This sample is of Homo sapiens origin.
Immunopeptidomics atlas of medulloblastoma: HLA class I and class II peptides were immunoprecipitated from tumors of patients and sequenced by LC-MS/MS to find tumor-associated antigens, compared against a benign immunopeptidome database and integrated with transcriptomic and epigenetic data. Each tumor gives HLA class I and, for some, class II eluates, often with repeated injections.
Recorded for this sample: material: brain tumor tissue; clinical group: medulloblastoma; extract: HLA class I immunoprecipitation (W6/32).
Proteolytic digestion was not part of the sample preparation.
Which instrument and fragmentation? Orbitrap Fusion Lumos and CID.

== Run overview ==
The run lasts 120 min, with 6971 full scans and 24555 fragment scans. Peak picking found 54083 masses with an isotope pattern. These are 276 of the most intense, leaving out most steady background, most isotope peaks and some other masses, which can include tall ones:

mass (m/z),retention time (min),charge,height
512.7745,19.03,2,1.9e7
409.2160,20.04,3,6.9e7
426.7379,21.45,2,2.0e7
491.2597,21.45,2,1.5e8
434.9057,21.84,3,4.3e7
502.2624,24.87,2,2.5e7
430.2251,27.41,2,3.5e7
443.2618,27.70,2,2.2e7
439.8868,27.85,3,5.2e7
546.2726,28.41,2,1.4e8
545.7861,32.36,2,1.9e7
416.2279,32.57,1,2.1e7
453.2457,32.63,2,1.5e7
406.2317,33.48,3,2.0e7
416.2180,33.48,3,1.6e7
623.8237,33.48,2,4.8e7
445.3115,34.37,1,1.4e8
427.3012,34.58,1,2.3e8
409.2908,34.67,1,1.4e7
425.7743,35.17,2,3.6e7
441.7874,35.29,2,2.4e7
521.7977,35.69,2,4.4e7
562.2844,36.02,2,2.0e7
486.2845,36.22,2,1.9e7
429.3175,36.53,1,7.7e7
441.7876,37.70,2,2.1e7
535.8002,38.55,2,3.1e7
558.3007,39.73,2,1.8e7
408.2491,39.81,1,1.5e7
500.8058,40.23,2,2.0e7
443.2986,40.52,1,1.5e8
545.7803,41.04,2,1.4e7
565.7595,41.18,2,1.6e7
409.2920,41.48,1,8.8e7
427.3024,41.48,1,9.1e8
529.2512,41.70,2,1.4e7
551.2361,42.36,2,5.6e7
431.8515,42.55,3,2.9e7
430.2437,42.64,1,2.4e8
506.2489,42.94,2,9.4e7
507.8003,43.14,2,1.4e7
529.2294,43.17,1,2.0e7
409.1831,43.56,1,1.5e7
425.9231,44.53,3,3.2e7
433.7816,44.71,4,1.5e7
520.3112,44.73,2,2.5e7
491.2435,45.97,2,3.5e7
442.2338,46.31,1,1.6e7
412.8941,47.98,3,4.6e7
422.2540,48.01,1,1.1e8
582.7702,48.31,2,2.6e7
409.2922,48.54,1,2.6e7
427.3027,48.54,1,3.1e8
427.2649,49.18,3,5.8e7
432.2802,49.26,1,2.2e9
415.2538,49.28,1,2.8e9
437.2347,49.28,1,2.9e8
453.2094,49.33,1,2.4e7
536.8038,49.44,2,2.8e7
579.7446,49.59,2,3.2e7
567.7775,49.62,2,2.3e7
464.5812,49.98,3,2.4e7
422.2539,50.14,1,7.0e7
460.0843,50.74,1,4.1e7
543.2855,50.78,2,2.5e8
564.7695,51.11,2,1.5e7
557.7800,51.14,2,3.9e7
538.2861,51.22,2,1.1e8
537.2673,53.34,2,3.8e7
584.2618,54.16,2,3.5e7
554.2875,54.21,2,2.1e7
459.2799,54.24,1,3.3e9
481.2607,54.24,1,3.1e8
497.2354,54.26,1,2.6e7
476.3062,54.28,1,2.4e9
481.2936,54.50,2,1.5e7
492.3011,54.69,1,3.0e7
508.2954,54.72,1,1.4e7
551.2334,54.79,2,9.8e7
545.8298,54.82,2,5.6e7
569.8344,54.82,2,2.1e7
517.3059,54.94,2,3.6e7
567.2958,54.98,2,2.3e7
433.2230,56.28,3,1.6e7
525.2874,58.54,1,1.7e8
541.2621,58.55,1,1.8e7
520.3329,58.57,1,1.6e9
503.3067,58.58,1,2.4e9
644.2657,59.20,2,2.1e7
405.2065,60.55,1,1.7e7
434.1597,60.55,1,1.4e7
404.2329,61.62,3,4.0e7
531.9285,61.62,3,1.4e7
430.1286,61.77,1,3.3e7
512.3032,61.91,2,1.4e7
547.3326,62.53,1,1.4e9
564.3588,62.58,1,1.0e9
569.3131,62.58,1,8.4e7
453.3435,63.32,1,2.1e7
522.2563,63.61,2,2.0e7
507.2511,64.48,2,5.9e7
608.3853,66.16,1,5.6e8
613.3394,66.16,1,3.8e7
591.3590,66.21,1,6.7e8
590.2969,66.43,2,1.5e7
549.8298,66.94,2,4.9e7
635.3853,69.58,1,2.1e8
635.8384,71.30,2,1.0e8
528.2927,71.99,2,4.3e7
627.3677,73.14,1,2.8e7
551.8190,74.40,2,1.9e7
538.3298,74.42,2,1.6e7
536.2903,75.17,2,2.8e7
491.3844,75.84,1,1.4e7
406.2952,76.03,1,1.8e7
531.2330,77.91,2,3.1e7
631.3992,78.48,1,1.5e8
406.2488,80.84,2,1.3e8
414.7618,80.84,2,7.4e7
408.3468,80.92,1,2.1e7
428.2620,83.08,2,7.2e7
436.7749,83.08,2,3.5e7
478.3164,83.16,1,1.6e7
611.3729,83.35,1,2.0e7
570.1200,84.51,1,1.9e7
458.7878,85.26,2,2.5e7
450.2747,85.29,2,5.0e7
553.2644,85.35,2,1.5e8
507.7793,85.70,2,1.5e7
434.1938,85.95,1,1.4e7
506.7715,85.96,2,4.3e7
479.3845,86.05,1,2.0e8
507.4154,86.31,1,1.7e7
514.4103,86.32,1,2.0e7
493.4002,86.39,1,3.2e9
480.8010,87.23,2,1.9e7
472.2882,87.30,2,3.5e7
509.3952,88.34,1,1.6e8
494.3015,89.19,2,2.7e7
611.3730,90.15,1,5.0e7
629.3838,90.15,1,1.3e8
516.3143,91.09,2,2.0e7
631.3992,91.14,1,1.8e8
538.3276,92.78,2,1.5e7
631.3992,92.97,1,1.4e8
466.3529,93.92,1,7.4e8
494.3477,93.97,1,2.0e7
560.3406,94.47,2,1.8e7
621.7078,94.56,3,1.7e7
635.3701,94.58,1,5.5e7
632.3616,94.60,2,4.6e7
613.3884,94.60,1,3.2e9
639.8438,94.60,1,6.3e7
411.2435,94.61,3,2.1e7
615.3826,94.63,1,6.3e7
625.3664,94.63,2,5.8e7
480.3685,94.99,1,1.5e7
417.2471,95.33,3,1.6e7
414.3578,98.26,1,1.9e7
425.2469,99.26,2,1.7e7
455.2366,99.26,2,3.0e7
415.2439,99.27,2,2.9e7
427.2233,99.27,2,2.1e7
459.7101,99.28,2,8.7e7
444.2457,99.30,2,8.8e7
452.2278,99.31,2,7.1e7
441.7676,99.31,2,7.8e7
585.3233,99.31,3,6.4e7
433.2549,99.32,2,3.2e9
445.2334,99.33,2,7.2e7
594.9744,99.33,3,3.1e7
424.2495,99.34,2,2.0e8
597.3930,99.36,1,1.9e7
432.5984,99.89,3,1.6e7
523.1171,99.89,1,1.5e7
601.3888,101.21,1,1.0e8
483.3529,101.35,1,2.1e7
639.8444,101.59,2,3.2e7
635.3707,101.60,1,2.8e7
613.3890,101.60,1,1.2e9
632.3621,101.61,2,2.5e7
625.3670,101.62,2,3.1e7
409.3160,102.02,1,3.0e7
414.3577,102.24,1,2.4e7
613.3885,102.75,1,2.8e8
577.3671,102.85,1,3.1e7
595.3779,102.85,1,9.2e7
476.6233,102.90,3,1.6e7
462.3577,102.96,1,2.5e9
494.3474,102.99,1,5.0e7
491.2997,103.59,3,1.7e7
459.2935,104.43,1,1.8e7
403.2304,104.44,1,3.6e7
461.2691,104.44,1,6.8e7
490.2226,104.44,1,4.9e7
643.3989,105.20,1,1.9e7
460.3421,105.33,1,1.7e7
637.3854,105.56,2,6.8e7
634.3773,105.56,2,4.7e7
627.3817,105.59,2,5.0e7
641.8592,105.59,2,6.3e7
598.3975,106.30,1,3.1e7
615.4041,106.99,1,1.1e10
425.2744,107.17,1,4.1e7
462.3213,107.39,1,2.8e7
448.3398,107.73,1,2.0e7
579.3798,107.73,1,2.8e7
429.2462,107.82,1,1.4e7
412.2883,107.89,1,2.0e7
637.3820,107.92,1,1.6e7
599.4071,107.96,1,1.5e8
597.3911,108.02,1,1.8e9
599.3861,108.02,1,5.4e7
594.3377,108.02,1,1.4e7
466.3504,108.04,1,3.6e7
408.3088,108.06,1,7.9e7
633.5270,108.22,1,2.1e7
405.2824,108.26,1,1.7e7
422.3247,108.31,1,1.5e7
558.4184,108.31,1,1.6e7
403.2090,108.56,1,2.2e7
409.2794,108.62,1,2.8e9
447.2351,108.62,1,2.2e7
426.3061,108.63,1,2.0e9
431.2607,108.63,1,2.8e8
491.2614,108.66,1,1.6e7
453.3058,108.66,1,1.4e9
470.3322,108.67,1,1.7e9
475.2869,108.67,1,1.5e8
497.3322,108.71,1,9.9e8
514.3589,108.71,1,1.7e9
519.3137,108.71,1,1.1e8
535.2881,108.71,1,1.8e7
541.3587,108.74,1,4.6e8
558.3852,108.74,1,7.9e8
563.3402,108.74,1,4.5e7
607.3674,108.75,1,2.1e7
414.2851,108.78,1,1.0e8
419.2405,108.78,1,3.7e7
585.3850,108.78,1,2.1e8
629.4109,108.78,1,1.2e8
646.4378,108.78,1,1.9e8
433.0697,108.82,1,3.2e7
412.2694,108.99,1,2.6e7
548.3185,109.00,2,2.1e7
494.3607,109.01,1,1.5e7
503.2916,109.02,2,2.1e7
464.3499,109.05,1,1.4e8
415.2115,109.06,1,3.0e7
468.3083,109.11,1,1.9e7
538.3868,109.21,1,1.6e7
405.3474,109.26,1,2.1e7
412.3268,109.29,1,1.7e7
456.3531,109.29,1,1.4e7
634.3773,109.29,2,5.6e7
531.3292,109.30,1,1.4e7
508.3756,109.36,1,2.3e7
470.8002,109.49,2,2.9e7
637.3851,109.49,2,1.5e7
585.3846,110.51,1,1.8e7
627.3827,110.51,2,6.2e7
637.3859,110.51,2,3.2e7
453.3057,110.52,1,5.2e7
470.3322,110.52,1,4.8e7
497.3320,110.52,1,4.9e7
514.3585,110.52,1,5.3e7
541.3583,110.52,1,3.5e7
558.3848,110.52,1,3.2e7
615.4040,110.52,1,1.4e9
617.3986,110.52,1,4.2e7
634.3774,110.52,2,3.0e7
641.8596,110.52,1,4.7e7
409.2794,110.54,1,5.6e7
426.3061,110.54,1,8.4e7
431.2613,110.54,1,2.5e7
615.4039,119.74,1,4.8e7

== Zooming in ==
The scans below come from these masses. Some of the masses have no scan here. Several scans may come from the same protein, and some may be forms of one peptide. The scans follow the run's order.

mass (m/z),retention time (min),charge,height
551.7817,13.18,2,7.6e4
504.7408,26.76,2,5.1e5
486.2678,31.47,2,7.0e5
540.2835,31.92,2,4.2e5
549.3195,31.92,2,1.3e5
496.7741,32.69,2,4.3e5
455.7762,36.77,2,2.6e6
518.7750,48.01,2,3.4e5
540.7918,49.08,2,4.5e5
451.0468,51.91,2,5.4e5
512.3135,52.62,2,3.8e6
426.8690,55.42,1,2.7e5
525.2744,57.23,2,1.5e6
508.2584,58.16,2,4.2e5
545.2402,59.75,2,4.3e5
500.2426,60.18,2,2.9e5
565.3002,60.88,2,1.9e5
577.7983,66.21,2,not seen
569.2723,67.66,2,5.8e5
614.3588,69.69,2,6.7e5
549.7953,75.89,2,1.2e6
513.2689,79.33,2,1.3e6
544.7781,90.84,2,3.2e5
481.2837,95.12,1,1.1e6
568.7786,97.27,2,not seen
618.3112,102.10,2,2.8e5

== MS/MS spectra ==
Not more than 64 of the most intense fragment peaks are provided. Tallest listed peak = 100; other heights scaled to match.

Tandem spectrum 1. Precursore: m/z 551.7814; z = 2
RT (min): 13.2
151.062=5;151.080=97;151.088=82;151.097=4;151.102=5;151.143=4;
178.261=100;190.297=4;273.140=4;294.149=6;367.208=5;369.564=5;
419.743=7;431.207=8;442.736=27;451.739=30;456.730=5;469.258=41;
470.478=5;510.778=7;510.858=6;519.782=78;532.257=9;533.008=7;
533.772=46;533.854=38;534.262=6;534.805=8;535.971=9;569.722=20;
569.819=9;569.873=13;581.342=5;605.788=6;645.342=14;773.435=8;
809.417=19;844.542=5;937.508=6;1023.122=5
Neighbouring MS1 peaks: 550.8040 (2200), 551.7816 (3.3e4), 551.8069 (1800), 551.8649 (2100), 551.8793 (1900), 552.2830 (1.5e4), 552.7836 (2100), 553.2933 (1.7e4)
Peak identities: y(2) at 294.149; y(3)-CH4SO at 367.208; y(7)-CH4SO 2+ at 419.743; y(3) at 431.207; y(7)-H2O 2+ at 442.736; y(7) 2+ at 451.739; b(8) 2+ at 469.258; p-CH4SO 2+ at 519.782; y(4) at 532.257; y(5)-CH4SO at 581.342; y(5) at 645.342; y(6) at 773.435; b(7) at 809.417; b(8) at 937.508
Peptide: AEEKLTHKM[Oxidation], very high, 99%
Protein: Stathmin (STMN1, P16949)

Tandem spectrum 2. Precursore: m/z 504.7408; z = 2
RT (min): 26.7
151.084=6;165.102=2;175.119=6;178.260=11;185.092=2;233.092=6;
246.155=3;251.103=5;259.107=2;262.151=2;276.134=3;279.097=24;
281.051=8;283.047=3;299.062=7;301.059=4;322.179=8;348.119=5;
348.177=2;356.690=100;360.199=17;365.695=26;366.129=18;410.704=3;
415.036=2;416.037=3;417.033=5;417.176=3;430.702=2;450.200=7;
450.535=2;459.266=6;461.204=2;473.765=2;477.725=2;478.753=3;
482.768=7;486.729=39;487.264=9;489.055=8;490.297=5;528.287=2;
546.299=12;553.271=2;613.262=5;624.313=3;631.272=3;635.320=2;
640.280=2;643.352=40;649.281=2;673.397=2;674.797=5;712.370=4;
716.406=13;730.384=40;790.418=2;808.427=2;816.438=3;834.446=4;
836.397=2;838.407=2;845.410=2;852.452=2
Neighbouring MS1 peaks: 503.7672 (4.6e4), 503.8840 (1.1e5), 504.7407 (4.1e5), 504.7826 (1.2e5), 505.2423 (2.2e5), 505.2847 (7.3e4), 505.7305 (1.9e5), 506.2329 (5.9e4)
Peak identities: y(1) at 175.119; internal SP at 185.092; y(2) at 246.155; a(2) at 251.103; b(2) at 279.097; y(6) 2+ at 322.179; b(3)-H2O at 348.119; y(7)-H2O 2+ at 356.690; y(3) at 360.199; y(7) 2+ at 365.695; b(3) at 366.129; y(4) at 459.266; y(5)-H2O at 528.287; y(5) at 546.299; b(6)-H2O at 631.272; y(6) at 643.352; b(6) at 649.281; y(7)-H2O at 712.370; y(7) at 730.384; y(8) at 845.410
Peptide: YDSPSVNAR, very high, 99%
Protein: Alpha-actinin-1 (ACTN1, P12814)

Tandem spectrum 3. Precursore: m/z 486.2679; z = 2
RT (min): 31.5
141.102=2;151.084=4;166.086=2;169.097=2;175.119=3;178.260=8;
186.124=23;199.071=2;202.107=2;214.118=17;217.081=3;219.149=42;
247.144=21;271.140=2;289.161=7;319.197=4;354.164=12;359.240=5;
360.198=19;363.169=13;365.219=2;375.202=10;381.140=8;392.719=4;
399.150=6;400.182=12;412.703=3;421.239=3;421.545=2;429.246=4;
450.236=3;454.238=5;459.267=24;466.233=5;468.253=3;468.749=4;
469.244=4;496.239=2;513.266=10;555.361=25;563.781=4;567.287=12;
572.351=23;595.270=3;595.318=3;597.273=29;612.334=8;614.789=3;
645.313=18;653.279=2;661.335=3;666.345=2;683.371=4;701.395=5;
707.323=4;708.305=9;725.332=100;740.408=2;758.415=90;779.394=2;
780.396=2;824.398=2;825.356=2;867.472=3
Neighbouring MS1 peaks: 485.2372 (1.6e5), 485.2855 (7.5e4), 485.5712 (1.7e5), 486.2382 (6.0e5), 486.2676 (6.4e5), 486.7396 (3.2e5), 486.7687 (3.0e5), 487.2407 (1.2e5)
Peak identities: y(1) at 175.119; a(2) at 186.124; b(2) at 214.118; b(3) at 271.140; y(3) at 360.198; b(4) at 400.182; y(8) 2+ at 429.246; y(4) at 459.267; b(5)-NH3 at 496.239; b(5) at 513.266; y(5) at 572.351; b(6) at 612.334; y(6) at 701.395; y(7) at 758.415
Peptide: NVGEIVQGR, low, 40%; alternatively NVGIEVQGR, very low, 35%
Further peaks fit a co-eluting peptide: FVQMM[Oxidation]TAK/2 at m/z 486.24, with b(2) at 247.144; y(3) at 319.197; b(3) at 375.202; y(4) at 466.233; y(5) at 597.273; b(5) at 653.279; y(6) at 725.332; y(7) at 824.398

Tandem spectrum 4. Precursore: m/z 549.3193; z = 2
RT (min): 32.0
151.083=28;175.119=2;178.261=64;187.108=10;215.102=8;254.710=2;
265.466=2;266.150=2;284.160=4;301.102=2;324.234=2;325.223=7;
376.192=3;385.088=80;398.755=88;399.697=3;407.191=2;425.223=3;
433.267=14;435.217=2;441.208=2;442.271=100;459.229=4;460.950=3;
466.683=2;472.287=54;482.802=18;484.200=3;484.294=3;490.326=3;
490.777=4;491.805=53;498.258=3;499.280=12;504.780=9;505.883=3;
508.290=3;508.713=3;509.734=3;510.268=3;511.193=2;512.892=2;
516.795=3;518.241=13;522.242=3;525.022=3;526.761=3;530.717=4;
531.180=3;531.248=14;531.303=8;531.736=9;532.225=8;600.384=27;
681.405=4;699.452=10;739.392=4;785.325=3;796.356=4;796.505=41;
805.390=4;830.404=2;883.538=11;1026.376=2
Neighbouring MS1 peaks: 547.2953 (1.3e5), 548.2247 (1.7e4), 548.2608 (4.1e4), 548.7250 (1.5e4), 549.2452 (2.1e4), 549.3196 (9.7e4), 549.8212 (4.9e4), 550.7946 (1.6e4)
Peak identities: y(1) at 175.119; a(2) at 187.108; b(2) at 215.102; internal VSP-H2O at 266.150; internal VSP at 284.160; internal PVK at 325.223; y(7) 2+ at 398.755; y(8)-H2O 2+ at 433.267; y(8) 2+ at 442.271; y(4) at 472.287; y(9)-H2O 2+ at 482.802; y(9) 2+ at 491.805; b(5) at 498.258; y(5) at 600.384; y(6) at 699.452; y(7) at 796.505; y(8) at 883.538
Peptide: DVSPVKPLSR, very high, 99%
Protein: Microprocessor complex subunit DGCR8 (DGCR8, Q8WYQ5)

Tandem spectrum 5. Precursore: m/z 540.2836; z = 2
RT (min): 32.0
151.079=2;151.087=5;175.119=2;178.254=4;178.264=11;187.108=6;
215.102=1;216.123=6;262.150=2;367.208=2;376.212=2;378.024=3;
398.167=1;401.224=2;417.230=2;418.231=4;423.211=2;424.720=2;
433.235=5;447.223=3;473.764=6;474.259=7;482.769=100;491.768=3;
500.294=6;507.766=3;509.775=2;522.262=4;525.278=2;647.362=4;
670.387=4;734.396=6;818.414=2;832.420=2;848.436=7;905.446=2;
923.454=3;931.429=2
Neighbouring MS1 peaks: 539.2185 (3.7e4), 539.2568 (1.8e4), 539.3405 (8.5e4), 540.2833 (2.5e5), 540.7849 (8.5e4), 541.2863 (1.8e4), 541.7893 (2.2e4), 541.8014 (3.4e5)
Peak identities: y(1) at 175.119; a(2) at 187.108; b(2) at 215.102; y(2) at 262.150; y(6)-H2O 2+ at 367.208; y(6) 2+ at 376.212; b(4)-H2O at 398.167; y(3)-NH3 at 401.224; y(7)-NH3 2+ at 424.720; y(7) 2+ at 433.235; y(8)-H2O 2+ at 473.764; y(8)-NH3 2+ at 474.259; y(8) 2+ at 482.769; y(4)-NH3 at 500.294; y(5)-NH3 at 647.362; y(6)-NH3 at 734.396; b(7) at 818.414; y(7)-NH3 at 848.436; b(8) at 905.446
Peptide: DVNSFVRSR, very high, 99%
Protein: Condensin complex subunit 1 (NCAPD2, Q15021)

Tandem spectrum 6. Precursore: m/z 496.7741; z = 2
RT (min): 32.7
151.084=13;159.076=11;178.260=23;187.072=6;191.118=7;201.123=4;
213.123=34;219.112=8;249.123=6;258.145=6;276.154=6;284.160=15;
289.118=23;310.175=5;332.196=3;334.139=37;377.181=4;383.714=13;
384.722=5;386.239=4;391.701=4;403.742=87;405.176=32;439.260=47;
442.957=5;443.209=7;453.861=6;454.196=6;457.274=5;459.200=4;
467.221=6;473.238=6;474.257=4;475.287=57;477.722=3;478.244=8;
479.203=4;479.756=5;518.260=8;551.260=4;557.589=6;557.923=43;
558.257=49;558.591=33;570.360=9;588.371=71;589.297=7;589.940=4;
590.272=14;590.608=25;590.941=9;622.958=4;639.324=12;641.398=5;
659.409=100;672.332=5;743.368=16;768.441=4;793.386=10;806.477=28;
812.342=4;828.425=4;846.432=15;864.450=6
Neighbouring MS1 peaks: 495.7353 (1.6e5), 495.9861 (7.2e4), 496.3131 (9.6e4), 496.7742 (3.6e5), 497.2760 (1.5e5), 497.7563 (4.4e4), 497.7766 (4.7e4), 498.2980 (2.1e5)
Peak identities: a(2) at 159.076; b(2) at 187.072; internal AF-CO at 191.118; internal AF at 219.112; y(2)-H2O at 258.145; y(2) at 276.154; internal FAL at 332.196; b(3) at 334.139; a(4) at 377.181; y(3)-H2O at 386.239; y(7) 2+ at 403.742; b(4) at 405.176; y(8) 2+ at 439.260; y(4)-H2O at 457.274; y(4) at 475.287; b(5) at 518.260; y(5)-H2O at 570.360; y(5) at 588.371; b(6) at 589.297; y(6)-H2O at 641.398; y(6) at 659.409; y(7) at 806.477; b(8)-H2O at 828.425; b(8) at 846.432
Peptide: DAFALAKEK, very high, 99%
Protein: 26S proteasome regulatory subunit 6A (PSMC3, P17980)

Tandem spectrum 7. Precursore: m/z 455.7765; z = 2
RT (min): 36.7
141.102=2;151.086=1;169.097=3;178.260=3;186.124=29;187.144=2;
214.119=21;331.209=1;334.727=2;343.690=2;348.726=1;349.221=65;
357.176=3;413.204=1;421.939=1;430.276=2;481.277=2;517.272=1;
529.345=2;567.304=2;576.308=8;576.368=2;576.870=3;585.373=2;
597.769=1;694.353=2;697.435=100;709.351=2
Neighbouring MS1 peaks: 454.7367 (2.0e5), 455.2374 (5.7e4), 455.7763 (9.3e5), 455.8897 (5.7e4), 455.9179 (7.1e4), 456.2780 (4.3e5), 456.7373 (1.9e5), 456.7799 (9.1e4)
Peak identities: internal PA-CO at 141.102; internal PA at 169.097; a(2) at 186.124; b(2) at 214.119; y(3) at 331.209; y(7) 2+ at 349.221; y(4) at 430.276; b(5) at 481.277; y(5) at 529.345; y(7) at 697.435
Peptide: NVPAVVVGR, very high, 99%
Protein: Mannose-P-dolichol utilization defect 1 protein (MPDU1, O75352)

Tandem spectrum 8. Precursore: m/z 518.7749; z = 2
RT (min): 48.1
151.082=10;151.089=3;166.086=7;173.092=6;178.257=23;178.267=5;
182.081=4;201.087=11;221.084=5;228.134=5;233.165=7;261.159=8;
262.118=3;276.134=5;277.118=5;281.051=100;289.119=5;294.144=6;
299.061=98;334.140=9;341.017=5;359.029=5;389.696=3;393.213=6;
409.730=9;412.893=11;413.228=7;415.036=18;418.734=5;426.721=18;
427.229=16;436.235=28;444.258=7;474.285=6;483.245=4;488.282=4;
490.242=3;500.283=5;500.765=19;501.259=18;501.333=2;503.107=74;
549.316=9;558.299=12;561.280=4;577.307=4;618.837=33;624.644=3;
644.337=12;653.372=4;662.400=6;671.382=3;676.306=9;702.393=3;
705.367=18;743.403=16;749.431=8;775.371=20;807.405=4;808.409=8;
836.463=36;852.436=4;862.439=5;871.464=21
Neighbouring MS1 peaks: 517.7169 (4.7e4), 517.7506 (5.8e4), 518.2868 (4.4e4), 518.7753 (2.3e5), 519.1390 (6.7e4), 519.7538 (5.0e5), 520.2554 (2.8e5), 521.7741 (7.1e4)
Peak identities: y(1) at 166.086; a(2) at 173.092; b(2) at 201.087; y(2)-H2O at 276.134; y(2)-NH3 at 277.118; y(2) at 294.144; y(3) at 393.213; y(7)-H2O 2+ at 409.730; y(7) 2+ at 418.734; b(8)-H2O 2+ at 427.229; b(8) 2+ at 436.235; y(4) at 549.316; b(6) at 644.337; y(5) at 662.400; b(7) at 743.403; y(6) at 749.431; y(7) at 836.463; b(8) at 871.464
Peptide: AESSLRVQF, very high, 99%
Protein: Folliculin-interacting protein 2 (FNIP2, Q9P278)
Further peaks fit a co-eluting peptide: DAFFNPATR/2 at m/z 519.75, with b(3) at 334.140; y(4) at 444.258; y(5) at 558.299; y(6) at 705.367; y(7) at 852.436

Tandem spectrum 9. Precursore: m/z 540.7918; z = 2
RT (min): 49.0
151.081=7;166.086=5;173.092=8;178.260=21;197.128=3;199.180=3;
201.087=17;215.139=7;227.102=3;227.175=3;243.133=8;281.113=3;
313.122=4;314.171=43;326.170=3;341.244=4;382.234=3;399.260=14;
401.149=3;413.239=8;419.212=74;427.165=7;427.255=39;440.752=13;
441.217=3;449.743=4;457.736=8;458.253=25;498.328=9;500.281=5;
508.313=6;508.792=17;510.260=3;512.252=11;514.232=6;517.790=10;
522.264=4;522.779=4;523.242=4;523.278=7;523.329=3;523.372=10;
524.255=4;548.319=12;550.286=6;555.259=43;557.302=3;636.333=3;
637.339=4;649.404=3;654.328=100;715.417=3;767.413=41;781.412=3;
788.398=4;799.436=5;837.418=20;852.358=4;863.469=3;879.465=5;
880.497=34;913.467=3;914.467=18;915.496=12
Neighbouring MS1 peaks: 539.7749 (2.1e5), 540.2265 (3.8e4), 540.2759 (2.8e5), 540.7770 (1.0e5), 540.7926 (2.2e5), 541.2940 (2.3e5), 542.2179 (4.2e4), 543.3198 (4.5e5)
Peak identities: y(1) at 166.086; a(2) at 173.092; internal LI-CO at 199.180; b(2) at 201.087; internal EL-CO at 215.139; internal LI at 227.175; internal EL at 243.133; y(2) at 313.122; b(3) at 314.171; a(4) at 399.260; y(3) at 427.165; b(4) at 427.255; y(7) 2+ at 440.752; b(8)-NH3 2+ at 449.743; b(8) 2+ at 458.253; b(5)-H2O at 508.313; p-CH4SO 2+ at 508.792; y(4) at 555.259; y(5) at 654.328; y(6) at 767.413; y(7)-NH3 at 863.469; y(7) at 880.497; b(8) at 915.496
Peptide: AELIVKNM[Oxidation]F, very high, 99%
Protein: Peptidyl-prolyl cis-trans isomerase FKBP9 (FKBP9, O95302) (or a close relative)

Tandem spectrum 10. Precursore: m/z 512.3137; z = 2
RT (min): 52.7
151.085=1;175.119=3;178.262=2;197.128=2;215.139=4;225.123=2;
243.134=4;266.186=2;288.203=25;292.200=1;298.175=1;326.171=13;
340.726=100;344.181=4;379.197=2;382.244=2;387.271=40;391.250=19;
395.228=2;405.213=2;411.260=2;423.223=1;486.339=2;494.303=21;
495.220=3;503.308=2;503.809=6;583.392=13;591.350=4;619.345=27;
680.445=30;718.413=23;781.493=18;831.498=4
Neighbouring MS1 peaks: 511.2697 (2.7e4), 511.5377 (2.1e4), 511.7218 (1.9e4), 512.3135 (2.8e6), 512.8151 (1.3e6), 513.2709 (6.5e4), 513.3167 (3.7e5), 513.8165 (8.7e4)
Peak identities: y(1) at 175.119; internal PV at 197.128; a(2) at 215.139; b(2)-H2O at 225.123; b(2) at 243.134; y(2) at 288.203; y(5) 2+ at 292.200; b(3)-H2O at 326.171; y(6) 2+ at 340.726; b(3) at 344.181; y(7)-H2O 2+ at 382.244; y(3) at 387.271; y(7) 2+ at 391.250; internal TPPV at 395.228; b(4)-H2O at 423.223; y(4) at 486.339; p-H2O 2+ at 503.308; y(5) at 583.392; b(6)-H2O at 619.345; y(6) at 680.445; b(7)-H2O at 718.413; y(7) at 781.493; b(8)-H2O at 831.498
Peptide: EITPPVVLR, very high, 99%
Protein: Nucleophosmin (NPM1, P06748)

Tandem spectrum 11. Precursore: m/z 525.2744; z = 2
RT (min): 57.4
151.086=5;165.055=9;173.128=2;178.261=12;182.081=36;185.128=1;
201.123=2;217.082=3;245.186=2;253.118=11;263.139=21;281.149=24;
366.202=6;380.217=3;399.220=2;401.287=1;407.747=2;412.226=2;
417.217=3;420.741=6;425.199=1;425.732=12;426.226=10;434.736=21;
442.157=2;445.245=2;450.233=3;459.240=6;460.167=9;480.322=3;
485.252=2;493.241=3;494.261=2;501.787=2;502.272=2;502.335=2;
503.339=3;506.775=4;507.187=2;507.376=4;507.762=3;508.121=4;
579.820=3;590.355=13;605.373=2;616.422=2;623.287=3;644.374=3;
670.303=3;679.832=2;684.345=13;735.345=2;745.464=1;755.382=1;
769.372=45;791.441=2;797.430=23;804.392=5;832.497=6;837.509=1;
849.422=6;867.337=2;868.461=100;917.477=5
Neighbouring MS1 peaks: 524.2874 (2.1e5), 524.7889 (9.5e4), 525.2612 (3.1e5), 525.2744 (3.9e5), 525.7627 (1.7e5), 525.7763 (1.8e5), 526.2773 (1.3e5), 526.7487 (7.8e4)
Peak identities: a(2) at 173.128; y(1) at 182.081; internal LA at 185.128; b(2) at 201.123; y(2) at 253.118; y(3) at 366.202; b(7) 2+ at 399.220; b(8)-H2O 2+ at 425.732; b(8)-NH3 2+ at 426.226; b(8) 2+ at 434.736; b(4) at 485.252; y(4) at 494.261; b(6) at 684.345; b(7) at 797.430; y(7) at 849.422; b(8) at 868.461
Peptide: SLFHAQLAY, very high, 99%
Protein: Serine/threonine-protein phosphatase 2A 56 kDa regulatory subunit epsilon isoform (PPP2R5E, Q16537)

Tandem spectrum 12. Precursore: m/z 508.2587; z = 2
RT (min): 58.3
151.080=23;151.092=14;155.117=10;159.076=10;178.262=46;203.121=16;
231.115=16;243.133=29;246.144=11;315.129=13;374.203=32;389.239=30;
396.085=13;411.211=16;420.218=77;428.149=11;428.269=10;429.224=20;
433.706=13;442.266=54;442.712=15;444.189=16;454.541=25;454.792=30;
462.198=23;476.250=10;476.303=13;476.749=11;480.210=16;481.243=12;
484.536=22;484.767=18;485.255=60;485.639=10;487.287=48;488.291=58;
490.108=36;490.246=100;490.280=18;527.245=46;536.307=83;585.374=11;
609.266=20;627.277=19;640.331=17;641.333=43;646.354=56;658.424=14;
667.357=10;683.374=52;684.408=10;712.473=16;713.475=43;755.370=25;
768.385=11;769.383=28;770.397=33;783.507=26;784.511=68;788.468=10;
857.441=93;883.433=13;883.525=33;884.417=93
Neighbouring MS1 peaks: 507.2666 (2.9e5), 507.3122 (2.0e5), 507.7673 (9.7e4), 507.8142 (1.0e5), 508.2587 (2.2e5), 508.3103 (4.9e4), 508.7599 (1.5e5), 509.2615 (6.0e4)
Peak identities: b(2) at 159.076; y(2)-H2O at 243.133; b(4)-H2O at 315.129; y(3) at 389.239; y(7)-H2O 2+ at 420.218; y(7) 2+ at 429.224; b(8)-H2O 2+ at 433.706; b(8) 2+ at 442.712; b(5)-H2O at 462.198; b(5) at 480.210; y(4) at 536.307; b(6)-H2O at 609.266; b(6) at 627.277; y(5) at 683.374; b(7) at 755.370; y(7) at 857.441; b(8) at 884.417
Peptide: SASSFFKEL, very high, 99%
Protein: 40S small subunit processome assembly factor 1 (FSAF1, Q8NDD1)
Further peaks fit a co-eluting peptide: SENPVLQNI/2 at m/z 507.27, with y(2) at 246.144; y(3) at 374.203; y(4) at 487.287; b(5) at 527.245; b(6) at 640.331; b(7) at 768.385

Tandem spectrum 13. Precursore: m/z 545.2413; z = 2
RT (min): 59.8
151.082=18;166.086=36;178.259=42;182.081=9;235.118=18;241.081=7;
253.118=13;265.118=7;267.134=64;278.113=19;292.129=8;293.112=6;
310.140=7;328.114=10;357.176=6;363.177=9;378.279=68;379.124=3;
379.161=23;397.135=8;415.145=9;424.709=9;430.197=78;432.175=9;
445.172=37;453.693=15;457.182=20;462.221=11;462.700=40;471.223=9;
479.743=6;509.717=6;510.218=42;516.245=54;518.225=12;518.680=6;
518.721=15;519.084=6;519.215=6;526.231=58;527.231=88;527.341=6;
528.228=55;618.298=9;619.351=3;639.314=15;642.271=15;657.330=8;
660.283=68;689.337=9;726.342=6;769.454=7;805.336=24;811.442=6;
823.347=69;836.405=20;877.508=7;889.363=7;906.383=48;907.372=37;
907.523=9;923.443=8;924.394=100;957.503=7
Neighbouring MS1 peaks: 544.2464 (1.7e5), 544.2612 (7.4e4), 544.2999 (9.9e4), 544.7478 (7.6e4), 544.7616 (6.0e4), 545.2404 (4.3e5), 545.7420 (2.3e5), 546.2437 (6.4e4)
Peak identities: y(1) at 166.086; b(2)-H2O at 241.081; internal YT at 265.118; y(2) at 267.134; internal NY at 278.113; b(3)-H2O at 328.114; internal NYT at 379.161; b(4)-H2O at 415.145; y(3) at 430.197; y(4)-H2O at 526.231; b(5)-H2O at 528.228; y(5)-H2O at 639.314; b(6)-H2O at 642.271; y(5) at 657.330; b(6) at 660.283; y(6)-H2O at 726.342; b(7)-H2O at 805.336; b(7) at 823.347; b(8)-H2O at 906.383; b(8)-NH3 at 907.372; b(8) at 924.394
Peptide: EESSINYTF, very high, 99%
Protein: E3 SUMO-protein ligase RanBP2 (RANBP2, P49792) (or a close relative)

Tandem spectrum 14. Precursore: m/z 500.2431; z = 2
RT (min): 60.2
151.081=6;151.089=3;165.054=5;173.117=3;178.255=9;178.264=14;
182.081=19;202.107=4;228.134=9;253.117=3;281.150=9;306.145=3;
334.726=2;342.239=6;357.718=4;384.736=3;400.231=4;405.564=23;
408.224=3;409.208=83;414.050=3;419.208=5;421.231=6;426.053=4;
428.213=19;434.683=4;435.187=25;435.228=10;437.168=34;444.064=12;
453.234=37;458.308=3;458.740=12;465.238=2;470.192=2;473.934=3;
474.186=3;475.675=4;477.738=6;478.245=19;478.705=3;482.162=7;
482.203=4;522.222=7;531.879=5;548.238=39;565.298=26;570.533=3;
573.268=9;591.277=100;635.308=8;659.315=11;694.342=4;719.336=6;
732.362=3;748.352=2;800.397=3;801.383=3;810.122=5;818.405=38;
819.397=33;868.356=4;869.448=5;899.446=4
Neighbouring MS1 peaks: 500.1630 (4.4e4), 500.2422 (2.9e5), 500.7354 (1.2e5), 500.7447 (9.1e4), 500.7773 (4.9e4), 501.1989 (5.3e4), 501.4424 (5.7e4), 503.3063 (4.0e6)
Peak identities: y(1) at 182.081; internal VGA at 228.134; y(2) at 281.150; b(3) at 306.145; y(4) at 409.208; b(4) at 435.187; y(6) at 565.298; b(6)-H2O at 573.268; b(6) at 591.277; y(7) at 694.342; b(8) at 719.336; b(9)-H2O at 800.397; b(9) at 818.405
Peptide: SFAEGVGAVY, very high, 99%
Protein: PH domain leucine-rich repeat-containing protein phosphatase 2 (PHLPP2, Q6ZVD8)
Further peaks fit a co-eluting peptide: VSM[Oxidation]DVSLAY/2 at m/z 500.74, with y(2) at 253.117; y(4) at 453.234; b(5) at 548.238; b(7) at 748.352; b(8) at 819.397

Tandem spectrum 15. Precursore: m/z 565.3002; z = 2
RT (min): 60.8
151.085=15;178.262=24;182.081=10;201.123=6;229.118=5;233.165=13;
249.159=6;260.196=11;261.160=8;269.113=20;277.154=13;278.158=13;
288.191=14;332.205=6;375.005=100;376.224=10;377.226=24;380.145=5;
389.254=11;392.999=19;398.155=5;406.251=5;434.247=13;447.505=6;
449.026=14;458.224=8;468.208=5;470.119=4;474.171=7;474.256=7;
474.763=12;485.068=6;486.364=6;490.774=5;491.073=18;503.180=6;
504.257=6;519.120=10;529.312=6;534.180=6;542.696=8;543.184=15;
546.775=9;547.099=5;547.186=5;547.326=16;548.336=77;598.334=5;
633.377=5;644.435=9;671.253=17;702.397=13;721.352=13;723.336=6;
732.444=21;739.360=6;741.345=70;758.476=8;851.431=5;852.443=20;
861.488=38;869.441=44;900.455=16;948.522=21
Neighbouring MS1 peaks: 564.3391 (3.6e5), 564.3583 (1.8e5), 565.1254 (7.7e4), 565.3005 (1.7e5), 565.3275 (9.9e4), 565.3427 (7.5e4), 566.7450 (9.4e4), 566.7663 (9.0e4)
Peak identities: y(1) at 182.081; a(2) at 233.165; b(2) at 261.160; y(2) at 269.113; y(3)-H2O at 380.145; b(3) at 389.254; y(3) at 398.155; b(8) 2+ at 474.763; b(5) at 633.377; y(6)-H2O at 723.336; b(6) at 732.444; y(6) at 741.345; y(7)-H2O at 851.431; b(7) at 861.488; y(7) at 869.441; b(8) at 948.522
Peptide: LFKPFVESY, very high, 99%
Protein: Dihydroxyacetone phosphate acyltransferase (GNPAT, O15228)

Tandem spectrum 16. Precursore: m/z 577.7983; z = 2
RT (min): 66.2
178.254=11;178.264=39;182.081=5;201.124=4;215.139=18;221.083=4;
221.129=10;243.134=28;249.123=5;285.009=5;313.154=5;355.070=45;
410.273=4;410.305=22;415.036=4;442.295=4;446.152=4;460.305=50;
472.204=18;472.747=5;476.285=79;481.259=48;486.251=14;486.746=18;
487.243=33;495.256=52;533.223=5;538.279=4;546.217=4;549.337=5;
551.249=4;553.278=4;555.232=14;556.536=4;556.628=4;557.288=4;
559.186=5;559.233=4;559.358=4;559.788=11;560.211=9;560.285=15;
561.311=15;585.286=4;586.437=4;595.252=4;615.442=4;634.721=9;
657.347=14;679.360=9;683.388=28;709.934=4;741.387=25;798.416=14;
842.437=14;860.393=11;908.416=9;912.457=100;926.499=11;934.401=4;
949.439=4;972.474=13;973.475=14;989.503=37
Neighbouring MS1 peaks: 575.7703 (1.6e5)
Peak identities: a(2) at 215.139; internal TF-CO at 221.129; b(2) at 243.134; internal TF at 249.123; y(2) at 313.154; b(4) at 472.204; b(8)-H2O 2+ at 486.251; b(8)-NH3 2+ at 486.746; b(8) 2+ at 495.256; y(4)-NH3 at 553.278; b(5) at 585.286; y(5) at 683.388; b(6) at 741.387; y(6) at 798.416; b(7) at 842.437; y(7) at 912.457; b(8)-NH3 at 972.474; b(8)-NH3 iso1 at 973.475; b(8) at 989.503
Peptide: LENDIRTFF, very high, 99%
Protein: Histone acetyltransferase type B catalytic subunit (HAT1, O14929)

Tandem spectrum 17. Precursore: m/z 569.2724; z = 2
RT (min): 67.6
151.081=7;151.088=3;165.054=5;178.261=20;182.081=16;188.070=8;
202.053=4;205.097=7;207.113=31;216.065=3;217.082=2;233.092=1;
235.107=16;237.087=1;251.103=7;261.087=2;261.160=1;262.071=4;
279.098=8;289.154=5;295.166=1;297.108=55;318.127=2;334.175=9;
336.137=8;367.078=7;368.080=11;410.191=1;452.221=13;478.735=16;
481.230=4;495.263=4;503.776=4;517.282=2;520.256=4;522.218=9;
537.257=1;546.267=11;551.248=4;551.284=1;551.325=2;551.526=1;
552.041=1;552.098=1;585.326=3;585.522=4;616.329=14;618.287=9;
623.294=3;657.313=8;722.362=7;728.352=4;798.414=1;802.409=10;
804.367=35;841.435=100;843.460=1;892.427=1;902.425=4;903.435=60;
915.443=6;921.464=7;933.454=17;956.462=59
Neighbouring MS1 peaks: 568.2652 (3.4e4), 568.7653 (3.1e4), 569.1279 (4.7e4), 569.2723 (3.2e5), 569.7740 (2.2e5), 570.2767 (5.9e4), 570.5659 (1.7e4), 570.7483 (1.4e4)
Peak identities: y(1) at 182.081; a(2) at 207.113; b(2) at 235.107; y(2)-H2O at 279.098; y(2) at 297.108; b(3) at 334.175; y(3) at 410.191; y(7) 2+ at 452.221; b(8) 2+ at 478.735; y(4) at 481.230; b(4) at 520.256; y(5) at 618.287; b(5) at 657.313; b(6) at 728.352; y(6) at 804.367; b(7) at 841.435; y(7) at 903.435; b(8) at 956.462
Peptide: SFVWHALDY, very high, 99%
Protein: E3 SUMO-protein ligase RanBP2 (RANBP2, P49792)

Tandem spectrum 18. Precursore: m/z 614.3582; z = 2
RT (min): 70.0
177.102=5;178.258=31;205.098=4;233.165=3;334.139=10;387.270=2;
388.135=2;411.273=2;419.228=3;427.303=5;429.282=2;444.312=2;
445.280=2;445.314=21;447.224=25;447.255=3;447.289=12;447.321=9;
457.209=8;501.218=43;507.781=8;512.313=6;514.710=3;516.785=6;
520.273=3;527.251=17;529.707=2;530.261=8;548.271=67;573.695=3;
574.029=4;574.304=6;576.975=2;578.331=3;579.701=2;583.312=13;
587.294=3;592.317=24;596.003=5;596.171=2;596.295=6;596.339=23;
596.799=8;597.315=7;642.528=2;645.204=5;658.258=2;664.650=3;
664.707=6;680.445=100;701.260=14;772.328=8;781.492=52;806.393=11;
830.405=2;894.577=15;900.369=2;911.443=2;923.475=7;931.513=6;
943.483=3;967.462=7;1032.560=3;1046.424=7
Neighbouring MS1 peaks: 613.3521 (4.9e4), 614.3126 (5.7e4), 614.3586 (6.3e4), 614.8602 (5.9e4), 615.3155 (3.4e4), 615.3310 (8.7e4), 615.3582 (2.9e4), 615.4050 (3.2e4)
Relative to scan 10, this peptide measures about 204.09 Da heavier. The peaks in common include that scan's y(3), y(6) and y(7). Shifted by that mass: that scan's b(2) to 447.224 (b(4) here), b(3) to 548.271 (b(5) here).
Peak identities: a(2) at 177.102; b(2) at 205.098; b(3) at 334.139; y(3) at 387.270; a(4) at 419.228; b(4) at 447.224; y(9) 2+ at 512.313; a(5) at 520.273; b(5)-H2O at 530.261; b(5) at 548.271; y(6) at 680.445; y(7) at 781.492; y(8) at 894.577
Peptide: GFEITPPVVLR, very high, 99%
Protein: Nucleophosmin (NPM1, P06748)

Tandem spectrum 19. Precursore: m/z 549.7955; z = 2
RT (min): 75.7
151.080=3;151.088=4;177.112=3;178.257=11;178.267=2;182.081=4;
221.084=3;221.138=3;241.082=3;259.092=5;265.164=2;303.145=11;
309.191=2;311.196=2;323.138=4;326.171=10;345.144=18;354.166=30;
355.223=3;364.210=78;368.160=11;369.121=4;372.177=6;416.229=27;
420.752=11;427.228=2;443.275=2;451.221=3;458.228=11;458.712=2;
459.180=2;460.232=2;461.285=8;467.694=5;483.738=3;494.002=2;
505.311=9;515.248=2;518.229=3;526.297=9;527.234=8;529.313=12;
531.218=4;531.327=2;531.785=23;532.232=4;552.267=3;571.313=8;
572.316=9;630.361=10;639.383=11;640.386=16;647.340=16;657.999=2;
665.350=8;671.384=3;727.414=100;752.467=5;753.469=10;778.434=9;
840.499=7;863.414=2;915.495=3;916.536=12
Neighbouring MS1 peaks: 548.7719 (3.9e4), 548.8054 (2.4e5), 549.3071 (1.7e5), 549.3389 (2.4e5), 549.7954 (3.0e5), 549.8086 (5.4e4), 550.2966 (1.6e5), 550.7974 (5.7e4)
Peak identities: b(2)-H2O at 241.082; b(2) at 259.092; y(2) at 303.145; b(3)-H2O at 354.166; y(6) 2+ at 364.210; b(3) at 372.177; y(3) at 416.229; y(7) 2+ at 420.752; b(4)-H2O at 451.221; y(4) at 529.313; b(5)-H2O at 552.267; y(5) at 630.361; b(6)-H2O at 665.350; y(6) at 727.414; b(7)-H2O at 778.434; y(7) at 840.499; b(8)-H2O at 915.495
Peptide: EELPTLLHF, very high, 99%
Protein: Phosphoinositide 3-kinase adapter protein 1 (PIK3AP1, Q6ZUJ8)

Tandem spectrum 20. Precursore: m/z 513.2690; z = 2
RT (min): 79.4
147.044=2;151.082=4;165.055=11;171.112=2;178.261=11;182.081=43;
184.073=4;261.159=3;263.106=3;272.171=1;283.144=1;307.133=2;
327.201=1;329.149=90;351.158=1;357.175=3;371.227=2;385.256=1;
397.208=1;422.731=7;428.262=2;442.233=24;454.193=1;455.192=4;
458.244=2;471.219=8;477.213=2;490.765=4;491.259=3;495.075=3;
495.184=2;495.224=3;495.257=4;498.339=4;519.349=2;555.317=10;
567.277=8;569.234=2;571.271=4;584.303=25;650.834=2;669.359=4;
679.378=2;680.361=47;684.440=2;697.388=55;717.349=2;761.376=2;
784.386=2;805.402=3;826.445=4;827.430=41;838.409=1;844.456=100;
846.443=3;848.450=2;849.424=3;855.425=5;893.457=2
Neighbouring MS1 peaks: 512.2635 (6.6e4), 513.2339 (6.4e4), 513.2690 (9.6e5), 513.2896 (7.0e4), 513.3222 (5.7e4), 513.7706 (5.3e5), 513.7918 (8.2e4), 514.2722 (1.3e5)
Peak identities: b(2) at 171.112; y(1) at 182.081; internal LF at 261.159; y(2) at 329.149; b(4) at 357.175; y(3) at 442.233; b(5)-NH3 at 454.193; b(5) at 471.219; y(4) at 555.317; b(6)-NH3 at 567.277; b(6) at 584.303; y(5) at 669.359; b(7)-H2O at 679.378; b(7)-NH3 at 680.361; b(7) at 697.388; y(6) at 784.386; b(8)-H2O at 826.445; b(8)-NH3 at 827.430; b(8) at 844.456; y(7) at 855.425
Peptide: AVADNLLFY, very high, 99%
Protein: Laminin subunit alpha-2 (LAMA2, P24043)

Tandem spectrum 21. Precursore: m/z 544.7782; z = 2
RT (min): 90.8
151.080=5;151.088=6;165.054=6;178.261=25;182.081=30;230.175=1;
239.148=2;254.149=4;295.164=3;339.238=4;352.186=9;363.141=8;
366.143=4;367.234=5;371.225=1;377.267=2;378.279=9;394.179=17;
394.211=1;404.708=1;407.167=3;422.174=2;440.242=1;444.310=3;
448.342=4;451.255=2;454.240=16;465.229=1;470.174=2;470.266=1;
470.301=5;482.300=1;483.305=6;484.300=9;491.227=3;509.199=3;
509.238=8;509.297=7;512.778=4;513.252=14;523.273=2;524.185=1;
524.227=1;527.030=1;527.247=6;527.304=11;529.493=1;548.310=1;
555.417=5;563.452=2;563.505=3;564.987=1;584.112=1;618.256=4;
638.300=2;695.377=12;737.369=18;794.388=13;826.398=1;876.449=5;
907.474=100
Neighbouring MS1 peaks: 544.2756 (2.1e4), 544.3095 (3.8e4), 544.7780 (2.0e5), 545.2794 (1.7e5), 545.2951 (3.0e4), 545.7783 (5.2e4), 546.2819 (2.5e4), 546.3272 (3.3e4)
Peak identities: y(1) at 182.081; internal PVG at 254.149; y(2) at 295.164; y(3) at 352.186; internal PVGL at 367.234; b(3) at 394.179; y(4) at 451.255; p-CH4SO 2+ at 512.778; y(5) at 548.310; b(5) at 638.300; y(6) at 695.377; b(6) at 737.369; b(7) at 794.388; b(8) at 907.474
Peptide: VFM[Oxidation]FPVGLY, very high, 99%
Protein: Dolichyl-diphosphooligosaccharide--protein glycosyltransferase subunit STT3A (STT3A, P46977)

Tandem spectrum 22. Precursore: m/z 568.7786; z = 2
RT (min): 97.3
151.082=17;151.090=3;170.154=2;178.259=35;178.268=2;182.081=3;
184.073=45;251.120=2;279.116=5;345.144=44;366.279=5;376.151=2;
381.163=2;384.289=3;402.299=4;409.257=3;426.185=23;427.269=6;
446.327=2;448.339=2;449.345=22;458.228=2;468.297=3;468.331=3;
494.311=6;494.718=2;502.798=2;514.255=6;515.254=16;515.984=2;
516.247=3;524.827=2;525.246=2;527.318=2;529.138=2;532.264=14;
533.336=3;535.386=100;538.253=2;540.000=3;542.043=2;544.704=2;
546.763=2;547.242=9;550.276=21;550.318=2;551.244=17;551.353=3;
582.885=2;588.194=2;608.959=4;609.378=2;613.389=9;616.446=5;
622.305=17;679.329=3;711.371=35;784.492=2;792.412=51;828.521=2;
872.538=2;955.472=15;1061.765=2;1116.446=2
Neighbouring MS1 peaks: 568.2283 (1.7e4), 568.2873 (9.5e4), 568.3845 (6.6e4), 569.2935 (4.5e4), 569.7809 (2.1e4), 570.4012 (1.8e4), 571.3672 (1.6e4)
Peak identities: y(1) at 182.081; a(2) at 251.120; b(2) at 279.116; y(2) at 345.144; b(3) at 426.185; y(3) at 458.228; y(4) at 515.254; b(5) at 622.305; b(6) at 679.329; y(6) at 711.371; b(7) at 792.412; b(8) at 955.472
Peptide: FMFPVGLYY, very high, 99%
Protein: Dolichyl-diphosphooligosaccharide--protein glycosyltransferase subunit STT3A (STT3A, P46977)

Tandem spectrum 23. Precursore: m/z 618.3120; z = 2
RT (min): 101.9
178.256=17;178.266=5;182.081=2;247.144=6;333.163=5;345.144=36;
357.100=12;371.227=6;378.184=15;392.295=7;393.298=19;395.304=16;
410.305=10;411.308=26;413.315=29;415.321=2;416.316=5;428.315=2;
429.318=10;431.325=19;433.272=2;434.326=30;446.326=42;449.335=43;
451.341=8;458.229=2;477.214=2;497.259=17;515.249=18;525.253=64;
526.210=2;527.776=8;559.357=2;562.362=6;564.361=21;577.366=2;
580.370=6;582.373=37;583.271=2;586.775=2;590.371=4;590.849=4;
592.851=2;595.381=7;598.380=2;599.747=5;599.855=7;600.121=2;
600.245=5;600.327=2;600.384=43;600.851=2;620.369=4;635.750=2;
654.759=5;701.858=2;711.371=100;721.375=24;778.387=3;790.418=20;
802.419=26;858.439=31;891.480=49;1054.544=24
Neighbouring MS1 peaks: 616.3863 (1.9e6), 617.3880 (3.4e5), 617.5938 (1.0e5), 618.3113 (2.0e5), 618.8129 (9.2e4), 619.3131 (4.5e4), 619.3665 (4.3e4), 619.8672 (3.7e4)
Relative to scan 22, the neutral mass is about 99.07 Da heavier. Recurring here: that scan's y(1), y(2), y(3), y(4) and y(6). Moved by the same mass: scan 22's b(2) to 378.184 (b(3) here), b(3) to 525.253 (b(4) here), b(5) to 721.375 (b(6) here), b(7) to 891.480 (b(8) here), b(8) to 1054.544 (b(9) here).
Peak identities: y(1) at 182.081; b(2) at 247.144; y(2) at 345.144; b(3) at 378.184; y(3) at 458.229; a(4) at 497.259; y(4) at 515.249; b(4) at 525.253; y(6) at 711.371; b(6) at 721.375; y(7) at 858.439; b(8) at 891.480; b(9) at 1054.544
Peptide: VFMFPVGLYY, very high, 99%
Protein: Dolichyl-diphosphooligosaccharide--protein glycosyltransferase subunit STT3A (STT3A, P46977)

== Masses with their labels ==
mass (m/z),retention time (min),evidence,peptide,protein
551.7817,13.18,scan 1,AEEKLTHKM[Oxidation],STMN1
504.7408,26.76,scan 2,YDSPSVNAR,ACTN1
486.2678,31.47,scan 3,NVGEIVQGR (only a guess),-
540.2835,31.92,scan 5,DVNSFVRSR,NCAPD2
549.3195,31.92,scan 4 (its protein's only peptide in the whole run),DVSPVKPLSR,DGCR8 (rests on one peptide)
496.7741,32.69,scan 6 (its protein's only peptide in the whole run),DAFALAKEK,PSMC3 (rests on one peptide)
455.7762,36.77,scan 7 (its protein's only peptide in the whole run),NVPAVVVGR,MPDU1 (rests on one peptide)
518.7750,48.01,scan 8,AESSLRVQF,FNIP2
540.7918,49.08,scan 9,AELIVKNM[Oxidation]F,FKBP9 (or a close relative)
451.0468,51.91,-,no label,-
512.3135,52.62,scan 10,EITPPVVLR,NPM1
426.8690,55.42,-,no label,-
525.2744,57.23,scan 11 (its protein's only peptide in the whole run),SLFHAQLAY,PPP2R5E (rests on one peptide)
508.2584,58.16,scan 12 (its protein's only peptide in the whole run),SASSFFKEL,FSAF1 (rests on one peptide)
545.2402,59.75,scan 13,EESSINYTF,RANBP2 (or a close relative)
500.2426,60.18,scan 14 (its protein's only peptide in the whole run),SFAEGVGAVY,PHLPP2 (rests on one peptide)
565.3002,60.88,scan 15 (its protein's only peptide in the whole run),LFKPFVESY,GNPAT (rests on one peptide)
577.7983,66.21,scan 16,LENDIRTFF,HAT1
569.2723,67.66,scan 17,SFVWHALDY,RANBP2
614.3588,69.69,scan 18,GFEITPPVVLR,NPM1
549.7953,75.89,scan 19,EELPTLLHF,PIK3AP1
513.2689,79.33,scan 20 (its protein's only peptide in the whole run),AVADNLLFY,LAMA2 (rests on one peptide)
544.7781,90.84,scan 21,VFM[Oxidation]FPVGLY,STT3A
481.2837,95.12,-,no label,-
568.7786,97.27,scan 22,FMFPVGLYY,STT3A
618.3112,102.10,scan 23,VFMFPVGLYY,STT3A

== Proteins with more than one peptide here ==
- Scans 10 and 18: 2 peptides of Nucleophosmin (NPM1, P06748). These scans cover residues 91-101 of its 294 residues.
- Scans 13 and 17: 2 peptides of E3 SUMO-protein ligase RanBP2 (RANBP2, P49792). These scans cover residues 1263-1271 and 2603-2611 of its 3224 residues. 1 of the peptides could also come from a close relative.
- Scans 21, 22 and 23: 3 peptides of Dolichyl-diphosphooligosaccharide--protein glycosyltransferase subunit STT3A (STT3A, P46977). These scans cover residues 368-377 of its 705 residues.